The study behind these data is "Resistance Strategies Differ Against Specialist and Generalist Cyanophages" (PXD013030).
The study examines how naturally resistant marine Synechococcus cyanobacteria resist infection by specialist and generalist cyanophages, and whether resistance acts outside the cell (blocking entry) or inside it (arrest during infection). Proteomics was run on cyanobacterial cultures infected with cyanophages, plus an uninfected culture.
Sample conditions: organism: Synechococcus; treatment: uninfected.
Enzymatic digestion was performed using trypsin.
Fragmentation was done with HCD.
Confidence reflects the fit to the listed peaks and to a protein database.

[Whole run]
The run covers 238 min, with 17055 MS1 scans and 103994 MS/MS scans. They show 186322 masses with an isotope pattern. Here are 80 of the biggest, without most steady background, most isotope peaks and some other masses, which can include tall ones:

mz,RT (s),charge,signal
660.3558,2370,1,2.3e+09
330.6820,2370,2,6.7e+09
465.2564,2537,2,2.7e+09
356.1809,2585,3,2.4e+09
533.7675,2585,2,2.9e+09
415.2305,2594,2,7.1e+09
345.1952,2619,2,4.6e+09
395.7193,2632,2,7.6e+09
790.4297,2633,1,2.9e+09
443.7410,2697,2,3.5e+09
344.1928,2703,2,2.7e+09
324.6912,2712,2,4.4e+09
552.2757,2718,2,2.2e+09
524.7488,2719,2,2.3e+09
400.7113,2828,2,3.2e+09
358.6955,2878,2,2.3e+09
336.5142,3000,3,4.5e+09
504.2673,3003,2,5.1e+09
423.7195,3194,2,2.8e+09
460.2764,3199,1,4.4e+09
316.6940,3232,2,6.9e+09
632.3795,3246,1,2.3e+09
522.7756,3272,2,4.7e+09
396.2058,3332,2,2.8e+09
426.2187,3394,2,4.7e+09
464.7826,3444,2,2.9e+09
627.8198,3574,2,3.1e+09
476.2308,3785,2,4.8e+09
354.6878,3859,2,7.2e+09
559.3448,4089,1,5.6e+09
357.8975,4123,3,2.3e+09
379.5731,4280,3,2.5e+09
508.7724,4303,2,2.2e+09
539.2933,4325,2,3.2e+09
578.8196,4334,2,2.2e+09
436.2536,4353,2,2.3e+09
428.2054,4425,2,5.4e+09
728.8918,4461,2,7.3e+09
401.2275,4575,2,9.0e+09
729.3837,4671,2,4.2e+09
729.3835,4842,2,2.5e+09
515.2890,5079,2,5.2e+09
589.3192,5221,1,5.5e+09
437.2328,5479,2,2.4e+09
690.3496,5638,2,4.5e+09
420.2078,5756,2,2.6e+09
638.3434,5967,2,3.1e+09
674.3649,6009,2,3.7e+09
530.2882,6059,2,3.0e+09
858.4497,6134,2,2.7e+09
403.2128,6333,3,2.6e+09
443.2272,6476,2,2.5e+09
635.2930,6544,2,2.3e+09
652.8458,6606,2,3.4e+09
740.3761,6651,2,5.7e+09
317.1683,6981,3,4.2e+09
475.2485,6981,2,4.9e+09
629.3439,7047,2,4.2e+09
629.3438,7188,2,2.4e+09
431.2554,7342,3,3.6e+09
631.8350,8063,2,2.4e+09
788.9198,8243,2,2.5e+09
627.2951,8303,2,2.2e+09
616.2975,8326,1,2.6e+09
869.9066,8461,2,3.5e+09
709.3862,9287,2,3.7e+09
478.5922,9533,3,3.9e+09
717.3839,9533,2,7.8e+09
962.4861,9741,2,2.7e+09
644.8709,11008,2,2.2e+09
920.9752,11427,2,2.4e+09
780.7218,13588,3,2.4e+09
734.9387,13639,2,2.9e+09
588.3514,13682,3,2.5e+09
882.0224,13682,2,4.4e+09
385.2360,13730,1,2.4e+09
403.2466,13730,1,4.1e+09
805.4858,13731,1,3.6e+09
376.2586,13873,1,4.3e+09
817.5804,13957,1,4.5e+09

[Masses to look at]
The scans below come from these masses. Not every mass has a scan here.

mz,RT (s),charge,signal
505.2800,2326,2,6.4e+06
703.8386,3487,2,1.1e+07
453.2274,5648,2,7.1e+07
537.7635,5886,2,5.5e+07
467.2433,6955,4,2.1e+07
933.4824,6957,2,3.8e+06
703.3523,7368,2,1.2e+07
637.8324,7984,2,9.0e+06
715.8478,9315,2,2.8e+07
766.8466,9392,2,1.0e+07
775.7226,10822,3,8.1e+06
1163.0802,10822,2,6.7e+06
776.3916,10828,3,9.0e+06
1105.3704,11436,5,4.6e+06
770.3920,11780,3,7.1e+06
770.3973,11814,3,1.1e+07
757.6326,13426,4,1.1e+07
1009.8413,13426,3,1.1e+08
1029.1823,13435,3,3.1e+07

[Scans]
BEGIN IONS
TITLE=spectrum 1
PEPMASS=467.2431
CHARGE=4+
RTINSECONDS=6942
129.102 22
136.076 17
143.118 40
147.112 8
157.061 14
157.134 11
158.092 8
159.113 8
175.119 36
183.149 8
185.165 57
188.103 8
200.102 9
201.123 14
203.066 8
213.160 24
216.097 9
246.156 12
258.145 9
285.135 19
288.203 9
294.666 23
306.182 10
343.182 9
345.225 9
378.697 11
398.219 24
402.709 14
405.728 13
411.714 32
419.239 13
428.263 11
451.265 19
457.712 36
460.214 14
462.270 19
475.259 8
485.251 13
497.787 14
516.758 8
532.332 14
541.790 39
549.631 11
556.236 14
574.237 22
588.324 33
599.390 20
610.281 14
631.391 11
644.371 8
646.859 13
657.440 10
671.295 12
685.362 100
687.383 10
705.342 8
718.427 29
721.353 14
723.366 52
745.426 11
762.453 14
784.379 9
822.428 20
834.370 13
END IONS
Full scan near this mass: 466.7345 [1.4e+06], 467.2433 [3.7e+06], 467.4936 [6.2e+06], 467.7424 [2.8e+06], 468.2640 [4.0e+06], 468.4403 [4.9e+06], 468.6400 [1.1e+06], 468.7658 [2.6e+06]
Match: SDQKDPLLFHPNEVAR
Match probability: 99%
Identified fragments:
- 158.092: y1-NH3
- 175.119: y1
- 203.066: b2
- 246.156: y2
- 343.182: y6++
- 345.225: y3
- 398.219: int LFH
- 402.709: y7-H2O++
- 411.714: y7++
- 485.251: y8++
- 541.790: y9++
- 556.236: b5-H2O
- 646.859: y11++
- 671.295: b6
- 685.362: y6
- 784.379: b7
- 822.428: y7

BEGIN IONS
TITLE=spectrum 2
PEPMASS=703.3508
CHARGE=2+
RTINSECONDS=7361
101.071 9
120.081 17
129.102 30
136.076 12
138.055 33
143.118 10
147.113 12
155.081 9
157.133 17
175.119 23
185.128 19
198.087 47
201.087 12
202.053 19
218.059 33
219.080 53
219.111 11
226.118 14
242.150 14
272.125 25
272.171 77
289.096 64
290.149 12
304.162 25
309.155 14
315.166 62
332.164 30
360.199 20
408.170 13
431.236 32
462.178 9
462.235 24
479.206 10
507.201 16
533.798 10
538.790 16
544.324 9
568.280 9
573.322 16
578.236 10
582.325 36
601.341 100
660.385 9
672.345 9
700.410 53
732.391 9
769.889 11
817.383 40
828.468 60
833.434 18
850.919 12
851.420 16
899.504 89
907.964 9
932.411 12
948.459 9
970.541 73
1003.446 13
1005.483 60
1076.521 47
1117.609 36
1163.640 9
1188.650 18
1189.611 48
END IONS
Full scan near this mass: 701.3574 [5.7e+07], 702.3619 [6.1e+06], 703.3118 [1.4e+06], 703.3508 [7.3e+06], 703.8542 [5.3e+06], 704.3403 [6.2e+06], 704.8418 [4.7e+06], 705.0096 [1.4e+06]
Match: GC[Carbamidomethyl]AFAAQVGIAGGAR
Match probability: 99%
Identified fragments:
- 101.071: immonium Q
- 120.081: immonium F
- 175.119: y1
- 218.059: b2
- 242.150: int GIA
- 289.096: b3
- 290.149: int AFA
- 360.199: y4
- 431.236: y5
- 479.206: a5
- 507.201: b5
- 544.324: y6
- 578.236: b6
- 601.341: y7
- 700.410: y8
- 828.468: y9
- 899.504: y10
- 970.541: y11
- 1117.609: y12
- 1188.650: y13

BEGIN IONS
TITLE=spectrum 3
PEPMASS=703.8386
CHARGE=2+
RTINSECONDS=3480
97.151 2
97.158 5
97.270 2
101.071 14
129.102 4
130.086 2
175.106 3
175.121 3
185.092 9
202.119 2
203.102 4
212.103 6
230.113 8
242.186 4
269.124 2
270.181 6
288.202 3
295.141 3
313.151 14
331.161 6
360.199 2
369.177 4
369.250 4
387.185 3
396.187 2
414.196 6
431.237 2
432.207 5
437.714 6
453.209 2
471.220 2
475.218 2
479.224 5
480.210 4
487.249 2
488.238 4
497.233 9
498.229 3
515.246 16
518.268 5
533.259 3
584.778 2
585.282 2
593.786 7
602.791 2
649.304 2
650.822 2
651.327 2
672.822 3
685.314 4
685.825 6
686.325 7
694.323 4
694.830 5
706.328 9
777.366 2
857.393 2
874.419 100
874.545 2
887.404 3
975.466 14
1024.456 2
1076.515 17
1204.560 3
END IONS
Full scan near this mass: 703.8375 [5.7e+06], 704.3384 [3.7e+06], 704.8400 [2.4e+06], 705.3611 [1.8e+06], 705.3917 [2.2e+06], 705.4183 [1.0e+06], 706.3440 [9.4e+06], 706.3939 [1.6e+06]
Match: TTQTTPAGMSAANR
Match probability: 99%
Identified fragments:
- 101.071: immonium Q
- 175.106: a2
- 175.121: y1
- 185.092: b2-H2O
- 202.119: int TQ-CO
- 203.102: b2
- 212.103: int TQ-H2O
- 230.113: int TQ
- 313.151: b3-H2O
- 331.161: b3
- 360.199: y3
- 414.196: b4-H2O
- 431.237: y4
- 432.207: b4
- 437.714: y9++
- 488.238: y10++
- 515.246: b5-H2O
- 518.268: y5
- 533.259: b5
- 593.786: y12-H2O++
- 602.791: y12++
- 649.304: y6
- 694.830: precursor-H2O++
- 706.328: y7
- 777.366: y8
- 857.393: y9-NH3
- 874.419: y9
- 975.466: y10
- 1076.515: y11

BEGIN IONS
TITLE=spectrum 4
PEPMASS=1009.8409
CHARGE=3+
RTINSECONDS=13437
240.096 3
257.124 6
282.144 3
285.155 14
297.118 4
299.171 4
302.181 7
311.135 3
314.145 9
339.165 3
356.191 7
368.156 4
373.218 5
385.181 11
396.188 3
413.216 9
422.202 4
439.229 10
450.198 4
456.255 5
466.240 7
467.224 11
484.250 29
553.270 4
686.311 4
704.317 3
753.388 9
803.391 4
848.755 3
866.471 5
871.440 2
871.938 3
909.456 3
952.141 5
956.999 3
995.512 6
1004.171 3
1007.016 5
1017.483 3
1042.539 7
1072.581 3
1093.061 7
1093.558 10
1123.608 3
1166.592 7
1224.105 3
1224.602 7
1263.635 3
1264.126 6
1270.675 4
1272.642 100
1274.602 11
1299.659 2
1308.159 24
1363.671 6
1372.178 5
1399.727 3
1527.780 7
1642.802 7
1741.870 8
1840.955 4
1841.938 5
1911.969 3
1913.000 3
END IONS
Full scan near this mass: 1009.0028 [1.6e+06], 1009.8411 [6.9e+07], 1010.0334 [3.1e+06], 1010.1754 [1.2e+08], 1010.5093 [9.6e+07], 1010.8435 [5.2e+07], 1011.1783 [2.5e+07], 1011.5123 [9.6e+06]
Match: VGQQAPDFTATAVVDQEFKEISLSQYR
Match probability: 99%
Identified fragments:
- 257.124: int QQ
- 285.155: b3
- 314.145: int GQQ
- 385.181: int GQQA
- 396.188: b4-NH3
- 413.216: b4
- 456.255: a5
- 466.240: y3
- 467.224: b5-NH3
- 484.250: b5
- 553.270: y4
- 753.388: y6
- 866.471: y7
- 871.440: y14++
- 871.938: y14++ isotope
- 995.512: y8
- 1004.171: precursor-NH3+++
- 1007.016: y17++
- 1042.539: y18++
- 1093.061: y19++
- 1093.558: y19++ isotope
- 1123.608: y9
- 1166.592: y20++
- 1224.105: y21++
- 1224.602: y21++ isotope
- 1263.635: y22-H2O++
- 1264.126: y22-NH3++
- 1270.675: y10
- 1272.642: y22++
- 1308.159: y23++
- 1363.671: y24-NH3++
- 1372.178: y24++
- 1399.727: y11
- 1527.780: y12
- 1642.802: y13
- 1741.870: y14
- 1840.955: y15
- 1911.969: y16

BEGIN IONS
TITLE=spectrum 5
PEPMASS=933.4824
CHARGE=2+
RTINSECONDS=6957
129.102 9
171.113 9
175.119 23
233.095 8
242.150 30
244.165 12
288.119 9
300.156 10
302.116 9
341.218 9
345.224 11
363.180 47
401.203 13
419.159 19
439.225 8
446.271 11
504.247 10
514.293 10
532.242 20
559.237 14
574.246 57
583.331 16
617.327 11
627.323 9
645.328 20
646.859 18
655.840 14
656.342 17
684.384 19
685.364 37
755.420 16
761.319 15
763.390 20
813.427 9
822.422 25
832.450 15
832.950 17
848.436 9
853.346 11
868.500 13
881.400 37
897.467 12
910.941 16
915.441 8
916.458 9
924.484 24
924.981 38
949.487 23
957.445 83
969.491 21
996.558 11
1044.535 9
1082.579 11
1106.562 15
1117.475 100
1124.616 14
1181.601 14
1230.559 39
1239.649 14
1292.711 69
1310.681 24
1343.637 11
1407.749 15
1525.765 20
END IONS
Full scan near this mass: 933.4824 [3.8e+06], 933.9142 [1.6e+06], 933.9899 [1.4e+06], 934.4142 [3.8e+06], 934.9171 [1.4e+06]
The same neutral mass as scan 1, in a different charge state and at about the same time. Shared peaks include that scan's y1, y3, y6, y7 and y11++.
Match: SDQKDPLLFHPNEVAR
Match probability: 99%
Identified fragments:
- 175.119: y1
- 300.156: int EVA
- 345.224: y3
- 574.246: b5
- 646.859: y11++
- 685.364: y6
- 822.422: y7
- 832.450: y14++
- 832.950: y14++ isotope
- 897.467: b8
- 969.491: y8
- 1044.535: b9
- 1082.579: y9
- 1181.601: b10
- 1292.711: y11
- 1407.749: y12
Apparently also in the isolation window: GLAVSQADQQLATHTAVR, charge 2, m/z 933.49; its peaks: b2 171.113, b3 242.150, b4 341.218, y4 446.271, y5 583.331, y6 684.384, y7 755.420, y8 868.500, y9 996.558, y10 1124.616, y11 1239.649, y12 1310.681, y14 1525.765

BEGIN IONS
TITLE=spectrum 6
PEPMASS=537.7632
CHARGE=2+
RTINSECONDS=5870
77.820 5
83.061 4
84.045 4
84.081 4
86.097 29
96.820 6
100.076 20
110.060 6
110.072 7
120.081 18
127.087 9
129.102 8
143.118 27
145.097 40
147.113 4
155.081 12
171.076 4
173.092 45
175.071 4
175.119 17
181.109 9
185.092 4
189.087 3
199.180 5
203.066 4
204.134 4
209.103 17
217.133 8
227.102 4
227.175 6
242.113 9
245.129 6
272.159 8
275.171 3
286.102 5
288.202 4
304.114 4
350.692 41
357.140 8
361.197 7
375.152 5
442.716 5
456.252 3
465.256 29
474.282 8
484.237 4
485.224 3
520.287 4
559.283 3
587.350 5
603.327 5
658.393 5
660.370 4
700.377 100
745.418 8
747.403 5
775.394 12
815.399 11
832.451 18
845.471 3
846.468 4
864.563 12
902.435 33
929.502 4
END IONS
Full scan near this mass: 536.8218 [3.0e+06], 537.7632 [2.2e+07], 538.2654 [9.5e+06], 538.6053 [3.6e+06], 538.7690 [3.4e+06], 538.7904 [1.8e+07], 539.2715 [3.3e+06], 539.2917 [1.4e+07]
Match: ATSDPEIWR
Match probability: 99%
Identified fragments:
- 84.045: immonium E-H2O
- 86.097: immonium L/I
- 145.097: a2
- 155.081: b2-H2O
- 171.076: int TS-H2O
- 173.092: b2
- 175.071: int SD-CO
- 175.119: y1
- 189.087: int TS
- 203.066: int SD
- 227.102: int PE
- 242.113: b3-H2O
- 286.102: int TSD-H2O
- 304.114: int TSD
- 350.692: y5++
- 357.140: b4-H2O
- 361.197: y2
- 375.152: b4
- 442.716: y7-H2O++
- 474.282: y3
- 603.327: y4
- 700.377: y5
- 815.399: y6
- 902.435: y7

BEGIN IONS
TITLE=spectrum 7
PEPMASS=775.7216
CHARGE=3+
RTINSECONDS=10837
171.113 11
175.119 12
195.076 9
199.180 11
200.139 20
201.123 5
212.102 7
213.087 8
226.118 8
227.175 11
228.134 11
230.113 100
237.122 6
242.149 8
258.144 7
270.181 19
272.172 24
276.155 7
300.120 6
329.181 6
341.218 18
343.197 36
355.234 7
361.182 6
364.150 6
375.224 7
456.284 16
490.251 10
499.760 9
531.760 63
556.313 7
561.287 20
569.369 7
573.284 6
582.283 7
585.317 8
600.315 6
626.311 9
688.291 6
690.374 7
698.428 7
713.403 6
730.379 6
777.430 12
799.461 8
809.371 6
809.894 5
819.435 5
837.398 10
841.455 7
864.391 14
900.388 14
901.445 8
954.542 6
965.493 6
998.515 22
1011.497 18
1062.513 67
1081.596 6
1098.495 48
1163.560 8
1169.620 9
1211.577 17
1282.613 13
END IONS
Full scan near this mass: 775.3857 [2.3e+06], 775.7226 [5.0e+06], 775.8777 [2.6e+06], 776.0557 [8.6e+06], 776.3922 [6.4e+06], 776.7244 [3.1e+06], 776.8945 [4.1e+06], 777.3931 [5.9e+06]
Match: TQLILETFDTTPQM[Oxidation]TVDVEK
Match probability: 99%
Identified fragments:
- 199.180: int LI-CO
- 201.123: int TV
- 212.102: b2-H2O
- 213.087: b2-NH3
- 226.118: int PQ
- 227.175: int LI
- 230.113: b2
- 242.149: int QL
- 258.144: y2-H2O
- 276.155: y2
- 343.197: b3
- 355.234: int QLI
- 364.150: int TFD
- 375.224: y3
- 456.284: b4
- 490.251: y4
- 499.760: y9-CH4SO++
- 531.760: y9++
- 569.369: b5
- 573.284: y10-H2O++
- 582.283: y10++
- 799.461: b7
- 837.398: y7
- 998.515: y9-CH4SO
- 1062.513: y9
- 1163.560: y10

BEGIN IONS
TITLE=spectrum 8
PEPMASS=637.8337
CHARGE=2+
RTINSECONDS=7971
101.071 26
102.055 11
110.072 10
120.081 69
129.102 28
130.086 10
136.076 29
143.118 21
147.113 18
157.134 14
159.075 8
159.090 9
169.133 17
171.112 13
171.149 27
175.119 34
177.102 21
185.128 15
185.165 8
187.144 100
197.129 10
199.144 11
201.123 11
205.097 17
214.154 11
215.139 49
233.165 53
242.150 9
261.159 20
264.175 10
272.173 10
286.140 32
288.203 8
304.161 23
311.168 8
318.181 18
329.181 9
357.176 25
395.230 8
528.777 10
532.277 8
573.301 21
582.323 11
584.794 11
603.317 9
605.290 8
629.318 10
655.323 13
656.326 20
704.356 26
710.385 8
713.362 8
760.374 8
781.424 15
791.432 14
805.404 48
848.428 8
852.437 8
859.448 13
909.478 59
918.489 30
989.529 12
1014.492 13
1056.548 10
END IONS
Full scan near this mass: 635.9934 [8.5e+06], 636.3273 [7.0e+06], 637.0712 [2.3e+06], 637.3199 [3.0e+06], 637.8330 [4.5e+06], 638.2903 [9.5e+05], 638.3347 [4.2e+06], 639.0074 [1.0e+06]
Match: GDLALTTAIDER
Match probability: 98%
Identified fragments:
- 102.055: immonium E
- 175.119: y1
- 286.140: b3
- 304.161: y2
- 329.181: a4
- 357.176: b4
- 532.277: y4
- 603.317: y5
- 629.318: precursor-NH3++
- 704.356: y6
- 805.404: y7
- 918.489: y8
- 989.529: y9

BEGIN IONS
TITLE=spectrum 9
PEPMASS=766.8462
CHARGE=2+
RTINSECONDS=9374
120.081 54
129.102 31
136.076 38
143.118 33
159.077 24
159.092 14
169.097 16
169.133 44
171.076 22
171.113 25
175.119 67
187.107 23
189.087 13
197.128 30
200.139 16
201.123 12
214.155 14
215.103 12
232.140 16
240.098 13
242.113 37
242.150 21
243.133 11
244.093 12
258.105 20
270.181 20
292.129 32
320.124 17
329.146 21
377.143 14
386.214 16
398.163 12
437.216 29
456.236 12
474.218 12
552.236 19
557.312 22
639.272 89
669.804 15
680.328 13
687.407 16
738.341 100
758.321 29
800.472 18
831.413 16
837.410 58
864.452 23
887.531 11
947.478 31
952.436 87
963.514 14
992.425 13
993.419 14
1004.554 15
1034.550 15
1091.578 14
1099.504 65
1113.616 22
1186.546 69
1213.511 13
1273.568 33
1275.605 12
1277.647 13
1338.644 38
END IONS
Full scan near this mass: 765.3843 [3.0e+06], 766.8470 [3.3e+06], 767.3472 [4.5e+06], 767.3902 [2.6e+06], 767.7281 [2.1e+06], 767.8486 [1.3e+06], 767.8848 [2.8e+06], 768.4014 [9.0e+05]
Match: ASTSSFDVVSDFDR
Match probability: 99%
Identified fragments:
- 120.081: immonium F
- 159.077: b2
- 169.097: int VS-H2O
- 171.076: int ST-H2O
- 175.119: y1
- 187.107: int VS
- 189.087: int ST
- 215.103: int DV
- 242.113: b3-H2O
- 329.146: b4-H2O
- 437.216: y3
- 552.236: y4
- 639.272: y5
- 738.341: y6
- 837.410: y7
- 952.436: y8
- 1099.504: y9
- 1186.546: y10
- 1273.568: y11

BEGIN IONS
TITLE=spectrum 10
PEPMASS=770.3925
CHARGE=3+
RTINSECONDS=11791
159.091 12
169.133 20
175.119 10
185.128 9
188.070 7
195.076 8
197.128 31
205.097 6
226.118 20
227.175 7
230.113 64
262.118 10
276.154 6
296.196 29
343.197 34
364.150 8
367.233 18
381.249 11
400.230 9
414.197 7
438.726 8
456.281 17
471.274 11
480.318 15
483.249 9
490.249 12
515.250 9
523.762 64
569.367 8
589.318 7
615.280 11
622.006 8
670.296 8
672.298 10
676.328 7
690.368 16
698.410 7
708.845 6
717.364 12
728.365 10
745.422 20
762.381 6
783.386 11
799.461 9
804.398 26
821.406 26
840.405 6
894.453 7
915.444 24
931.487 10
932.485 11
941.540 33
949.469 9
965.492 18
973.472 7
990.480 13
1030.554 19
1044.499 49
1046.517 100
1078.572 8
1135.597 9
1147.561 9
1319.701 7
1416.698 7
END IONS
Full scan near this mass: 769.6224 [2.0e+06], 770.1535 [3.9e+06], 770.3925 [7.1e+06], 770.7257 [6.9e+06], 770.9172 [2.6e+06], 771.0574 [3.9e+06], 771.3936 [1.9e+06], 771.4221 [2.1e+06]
Compared with scan 7, the neutral mass is about 15.99 Da lighter. Shared peaks include scan 7's b2, b3, b4, b5, b7, y2 and y4. Moved by the same mass, divided by the ion's charge: scan 7's y7 to 821.406, y9 to 1046.517, y9++ to 523.762, y10 to 1147.561.
Match: TQLILETFDTTPQMTVDVEK
Match probability: 99%
Identified fragments:
- 230.113: b2
- 276.154: y2
- 343.197: b3
- 364.150: int TFD
- 456.281: b4
- 490.249: y4
- 515.250: y9-NH3++
- 523.762: y9++
- 569.367: b5
- 589.318: y5
- 672.298: int PQMTVD
- 690.368: y6
- 698.410: b6
- 799.461: b7
- 821.406: y7
- 949.469: y8
- 1046.517: y9
- 1147.561: y10

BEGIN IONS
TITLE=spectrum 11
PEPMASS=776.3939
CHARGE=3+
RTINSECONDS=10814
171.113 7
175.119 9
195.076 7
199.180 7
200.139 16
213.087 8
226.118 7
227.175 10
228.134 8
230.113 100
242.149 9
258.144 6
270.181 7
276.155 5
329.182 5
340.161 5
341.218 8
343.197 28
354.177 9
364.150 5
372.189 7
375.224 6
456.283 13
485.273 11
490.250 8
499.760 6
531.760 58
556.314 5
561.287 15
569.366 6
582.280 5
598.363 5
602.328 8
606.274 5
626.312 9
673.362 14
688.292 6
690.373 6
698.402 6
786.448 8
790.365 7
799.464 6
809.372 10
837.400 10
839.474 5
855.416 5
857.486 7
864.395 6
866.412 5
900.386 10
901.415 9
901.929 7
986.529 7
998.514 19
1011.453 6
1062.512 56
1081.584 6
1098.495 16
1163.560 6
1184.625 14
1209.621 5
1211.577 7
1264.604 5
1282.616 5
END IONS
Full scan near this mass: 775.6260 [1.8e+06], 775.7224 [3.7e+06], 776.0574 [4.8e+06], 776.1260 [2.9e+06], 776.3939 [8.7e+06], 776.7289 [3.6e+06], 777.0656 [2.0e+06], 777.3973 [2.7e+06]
Match: TQLILETFDTTPQM[Oxidation]TVDVEK picked at isotope +2
Match probability: 99%
Identified fragments:
- 199.180: int LI-CO
- 213.087: b2-NH3
- 226.118: int PQ
- 227.175: int LI
- 230.113: b2
- 242.149: int QL
- 258.144: y2-H2O
- 276.155: y2
- 343.197: b3
- 364.150: int TFD
- 375.224: y3
- 456.283: b4
- 490.250: y4
- 499.760: y9-CH4SO++
- 531.760: y9++
- 569.366: b5
- 582.280: y10++
- 688.292: int PQM[Oxidation]TVD
- 690.373: y6
- 698.402: b6
- 799.464: b7
- 837.400: y7
- 998.514: y9-CH4SO
- 1062.512: y9
- 1163.560: y10
- 1264.604: y11

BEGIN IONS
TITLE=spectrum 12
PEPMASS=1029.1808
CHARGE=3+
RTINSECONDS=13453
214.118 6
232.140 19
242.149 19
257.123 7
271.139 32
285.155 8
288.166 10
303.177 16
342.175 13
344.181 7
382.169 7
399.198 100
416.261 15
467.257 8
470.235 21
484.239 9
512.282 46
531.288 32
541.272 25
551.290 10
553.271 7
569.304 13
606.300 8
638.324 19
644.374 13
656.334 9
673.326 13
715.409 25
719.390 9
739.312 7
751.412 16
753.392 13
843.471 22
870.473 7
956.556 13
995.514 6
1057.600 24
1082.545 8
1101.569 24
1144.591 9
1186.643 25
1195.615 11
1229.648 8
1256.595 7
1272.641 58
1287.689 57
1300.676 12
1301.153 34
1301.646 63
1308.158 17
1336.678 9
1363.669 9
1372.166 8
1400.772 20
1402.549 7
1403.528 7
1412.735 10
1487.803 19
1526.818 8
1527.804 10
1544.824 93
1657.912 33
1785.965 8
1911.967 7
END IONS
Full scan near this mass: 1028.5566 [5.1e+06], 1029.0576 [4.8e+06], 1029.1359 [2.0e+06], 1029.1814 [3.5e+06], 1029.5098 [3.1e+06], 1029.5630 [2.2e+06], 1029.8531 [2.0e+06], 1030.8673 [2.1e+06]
Match: no confident match

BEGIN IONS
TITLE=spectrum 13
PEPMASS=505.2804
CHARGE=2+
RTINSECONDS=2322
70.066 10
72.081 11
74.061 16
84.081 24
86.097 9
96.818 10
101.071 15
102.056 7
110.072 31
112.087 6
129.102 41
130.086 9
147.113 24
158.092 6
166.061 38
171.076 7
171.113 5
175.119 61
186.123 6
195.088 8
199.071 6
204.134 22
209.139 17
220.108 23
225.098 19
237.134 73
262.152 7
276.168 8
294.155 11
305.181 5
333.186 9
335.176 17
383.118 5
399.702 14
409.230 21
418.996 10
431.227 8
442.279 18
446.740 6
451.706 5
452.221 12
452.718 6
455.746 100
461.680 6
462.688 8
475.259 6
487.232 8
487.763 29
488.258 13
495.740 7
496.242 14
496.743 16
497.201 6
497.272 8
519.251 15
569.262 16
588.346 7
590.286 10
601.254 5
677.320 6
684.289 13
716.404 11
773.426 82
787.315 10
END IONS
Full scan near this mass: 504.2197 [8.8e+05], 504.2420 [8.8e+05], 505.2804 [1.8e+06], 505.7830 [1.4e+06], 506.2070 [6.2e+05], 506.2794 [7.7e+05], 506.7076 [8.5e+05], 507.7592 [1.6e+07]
Match: VHGQIK[Carbamidomethyl]DR
Match probability: 50%
Lower-ranked matches: VHGQIKD[Carbamidomethyl]R (confidence 20%)
Too few site-determining ions to place the modification firmly.
Identified fragments under the best match:
- 72.081: immonium V
- 86.097: immonium L/I
- 101.071: immonium Q
- 110.072: immonium H
- 112.087: immonium R-NH3
- 158.092: y1-NH3
- 175.119: y1
- 195.088: int HG
- 209.139: a2
- 237.134: b2
- 294.155: b3
- 446.740: y7-H2O++
- 455.746: y7++
- 475.259: y3
- 588.346: y4
- 716.404: y5
- 773.426: y6

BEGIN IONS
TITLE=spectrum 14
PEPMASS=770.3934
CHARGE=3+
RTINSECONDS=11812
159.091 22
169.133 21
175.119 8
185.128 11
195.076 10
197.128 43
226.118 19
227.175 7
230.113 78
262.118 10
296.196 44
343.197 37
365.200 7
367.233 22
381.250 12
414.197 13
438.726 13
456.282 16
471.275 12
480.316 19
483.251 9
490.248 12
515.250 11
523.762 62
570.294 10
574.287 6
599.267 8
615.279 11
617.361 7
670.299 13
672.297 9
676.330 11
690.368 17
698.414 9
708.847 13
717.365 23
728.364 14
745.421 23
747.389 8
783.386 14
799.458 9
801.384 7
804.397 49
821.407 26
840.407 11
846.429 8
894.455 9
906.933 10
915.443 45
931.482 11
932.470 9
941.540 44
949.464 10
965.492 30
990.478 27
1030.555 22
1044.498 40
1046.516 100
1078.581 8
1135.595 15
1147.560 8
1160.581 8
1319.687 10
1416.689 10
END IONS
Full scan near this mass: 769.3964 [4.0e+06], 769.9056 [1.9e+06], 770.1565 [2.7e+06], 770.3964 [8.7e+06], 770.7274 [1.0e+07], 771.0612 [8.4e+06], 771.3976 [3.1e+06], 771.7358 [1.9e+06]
The same precursor as scan 10 and at about the same time. The peaks in common include scan 10's b7, y4, y6, y7, y8, y9, y9++ and y10.
Match: TQLILETFDTTPQMTVDVEK
Match probability: 99%
Identified fragments:
- 230.113: b2
- 343.197: b3
- 456.282: b4
- 490.248: y4
- 515.250: y9-NH3++
- 523.762: y9++
- 574.287: y10++
- 672.297: int PQMTVD
- 690.368: y6
- 698.414: b6
- 799.458: b7
- 821.407: y7
- 949.464: y8
- 1046.516: y9
- 1147.560: y10

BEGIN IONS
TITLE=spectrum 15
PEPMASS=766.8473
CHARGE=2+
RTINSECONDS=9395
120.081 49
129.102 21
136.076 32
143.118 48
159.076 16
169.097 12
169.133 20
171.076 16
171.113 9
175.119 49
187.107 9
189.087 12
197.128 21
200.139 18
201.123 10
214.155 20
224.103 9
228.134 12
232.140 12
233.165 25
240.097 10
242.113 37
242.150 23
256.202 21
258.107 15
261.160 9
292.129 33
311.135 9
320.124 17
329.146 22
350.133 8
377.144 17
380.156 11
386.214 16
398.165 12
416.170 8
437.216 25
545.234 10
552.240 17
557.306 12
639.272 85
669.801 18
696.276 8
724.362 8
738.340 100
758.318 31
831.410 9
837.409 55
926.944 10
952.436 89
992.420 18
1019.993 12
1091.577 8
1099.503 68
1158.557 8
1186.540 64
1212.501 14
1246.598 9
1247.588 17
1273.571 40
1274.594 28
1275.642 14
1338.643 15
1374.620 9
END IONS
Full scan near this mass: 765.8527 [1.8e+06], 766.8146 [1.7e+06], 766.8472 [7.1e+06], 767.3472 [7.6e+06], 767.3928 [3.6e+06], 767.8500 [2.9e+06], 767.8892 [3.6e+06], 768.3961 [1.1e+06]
The same precursor as scan 9 and at about the same time. Shared peaks include that scan's y4, y5, y6, y7, y8, y9, y10 and y11.
Match: ASTSSFDVVSDFDR
Match probability: 99%
Identified fragments:
- 120.081: immonium F
- 159.076: b2
- 169.097: int VS-H2O
- 171.076: int ST-H2O
- 175.119: y1
- 187.107: int VS
- 189.087: int ST
- 242.113: b3-H2O
- 329.146: b4-H2O
- 350.133: int SFD
- 437.216: y3
- 552.240: y4
- 639.272: y5
- 696.276: b7
- 738.340: y6
- 837.409: y7
- 952.436: y8
- 1099.503: y9
- 1186.540: y10
- 1273.571: y11
- 1374.620: y12

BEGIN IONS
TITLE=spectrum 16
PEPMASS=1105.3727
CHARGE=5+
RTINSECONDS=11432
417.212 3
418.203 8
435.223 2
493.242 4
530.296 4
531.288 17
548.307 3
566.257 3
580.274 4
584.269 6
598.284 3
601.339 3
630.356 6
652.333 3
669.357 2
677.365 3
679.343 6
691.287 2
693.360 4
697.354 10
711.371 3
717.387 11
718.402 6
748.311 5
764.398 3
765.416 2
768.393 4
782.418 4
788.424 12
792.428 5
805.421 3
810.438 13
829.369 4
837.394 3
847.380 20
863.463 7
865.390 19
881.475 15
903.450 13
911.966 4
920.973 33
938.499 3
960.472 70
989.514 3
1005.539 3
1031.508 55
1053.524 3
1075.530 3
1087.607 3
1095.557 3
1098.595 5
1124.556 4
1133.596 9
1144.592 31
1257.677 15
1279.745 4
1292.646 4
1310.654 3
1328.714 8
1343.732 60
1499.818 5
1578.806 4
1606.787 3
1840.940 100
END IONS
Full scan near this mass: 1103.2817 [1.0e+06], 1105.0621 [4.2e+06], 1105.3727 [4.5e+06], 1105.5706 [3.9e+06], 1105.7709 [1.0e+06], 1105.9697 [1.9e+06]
Match: no peptide assigned

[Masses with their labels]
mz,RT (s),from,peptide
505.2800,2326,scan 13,VHGQIK[Carbamidomethyl]DR (uncertain)
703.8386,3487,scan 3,TTQTTPAGMSAANR
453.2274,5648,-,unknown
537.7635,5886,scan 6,ATSDPEIWR
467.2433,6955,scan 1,SDQKDPLLFHPNEVAR
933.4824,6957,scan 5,SDQKDPLLFHPNEVAR
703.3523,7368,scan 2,GC[Carbamidomethyl]AFAAQVGIAGGAR
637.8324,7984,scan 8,GDLALTTAIDER
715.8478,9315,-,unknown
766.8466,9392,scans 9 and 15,ASTSSFDVVSDFDR
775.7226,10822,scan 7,TQLILETFDTTPQM[Oxidation]TVDVEK
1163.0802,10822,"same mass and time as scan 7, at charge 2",TQLILETFDTTPQM[Oxidation]TVDVEK
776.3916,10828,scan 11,TQLILETFDTTPQM[Oxidation]TVDVEK picked at isotope +2
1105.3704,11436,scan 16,unknown
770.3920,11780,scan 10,TQLILETFDTTPQMTVDVEK
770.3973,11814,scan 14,TQLILETFDTTPQMTVDVEK
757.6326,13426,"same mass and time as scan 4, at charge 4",VGQQAPDFTATAVVDQEFKEISLSQYR
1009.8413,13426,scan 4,VGQQAPDFTATAVVDQEFKEISLSQYR
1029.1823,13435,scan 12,unknown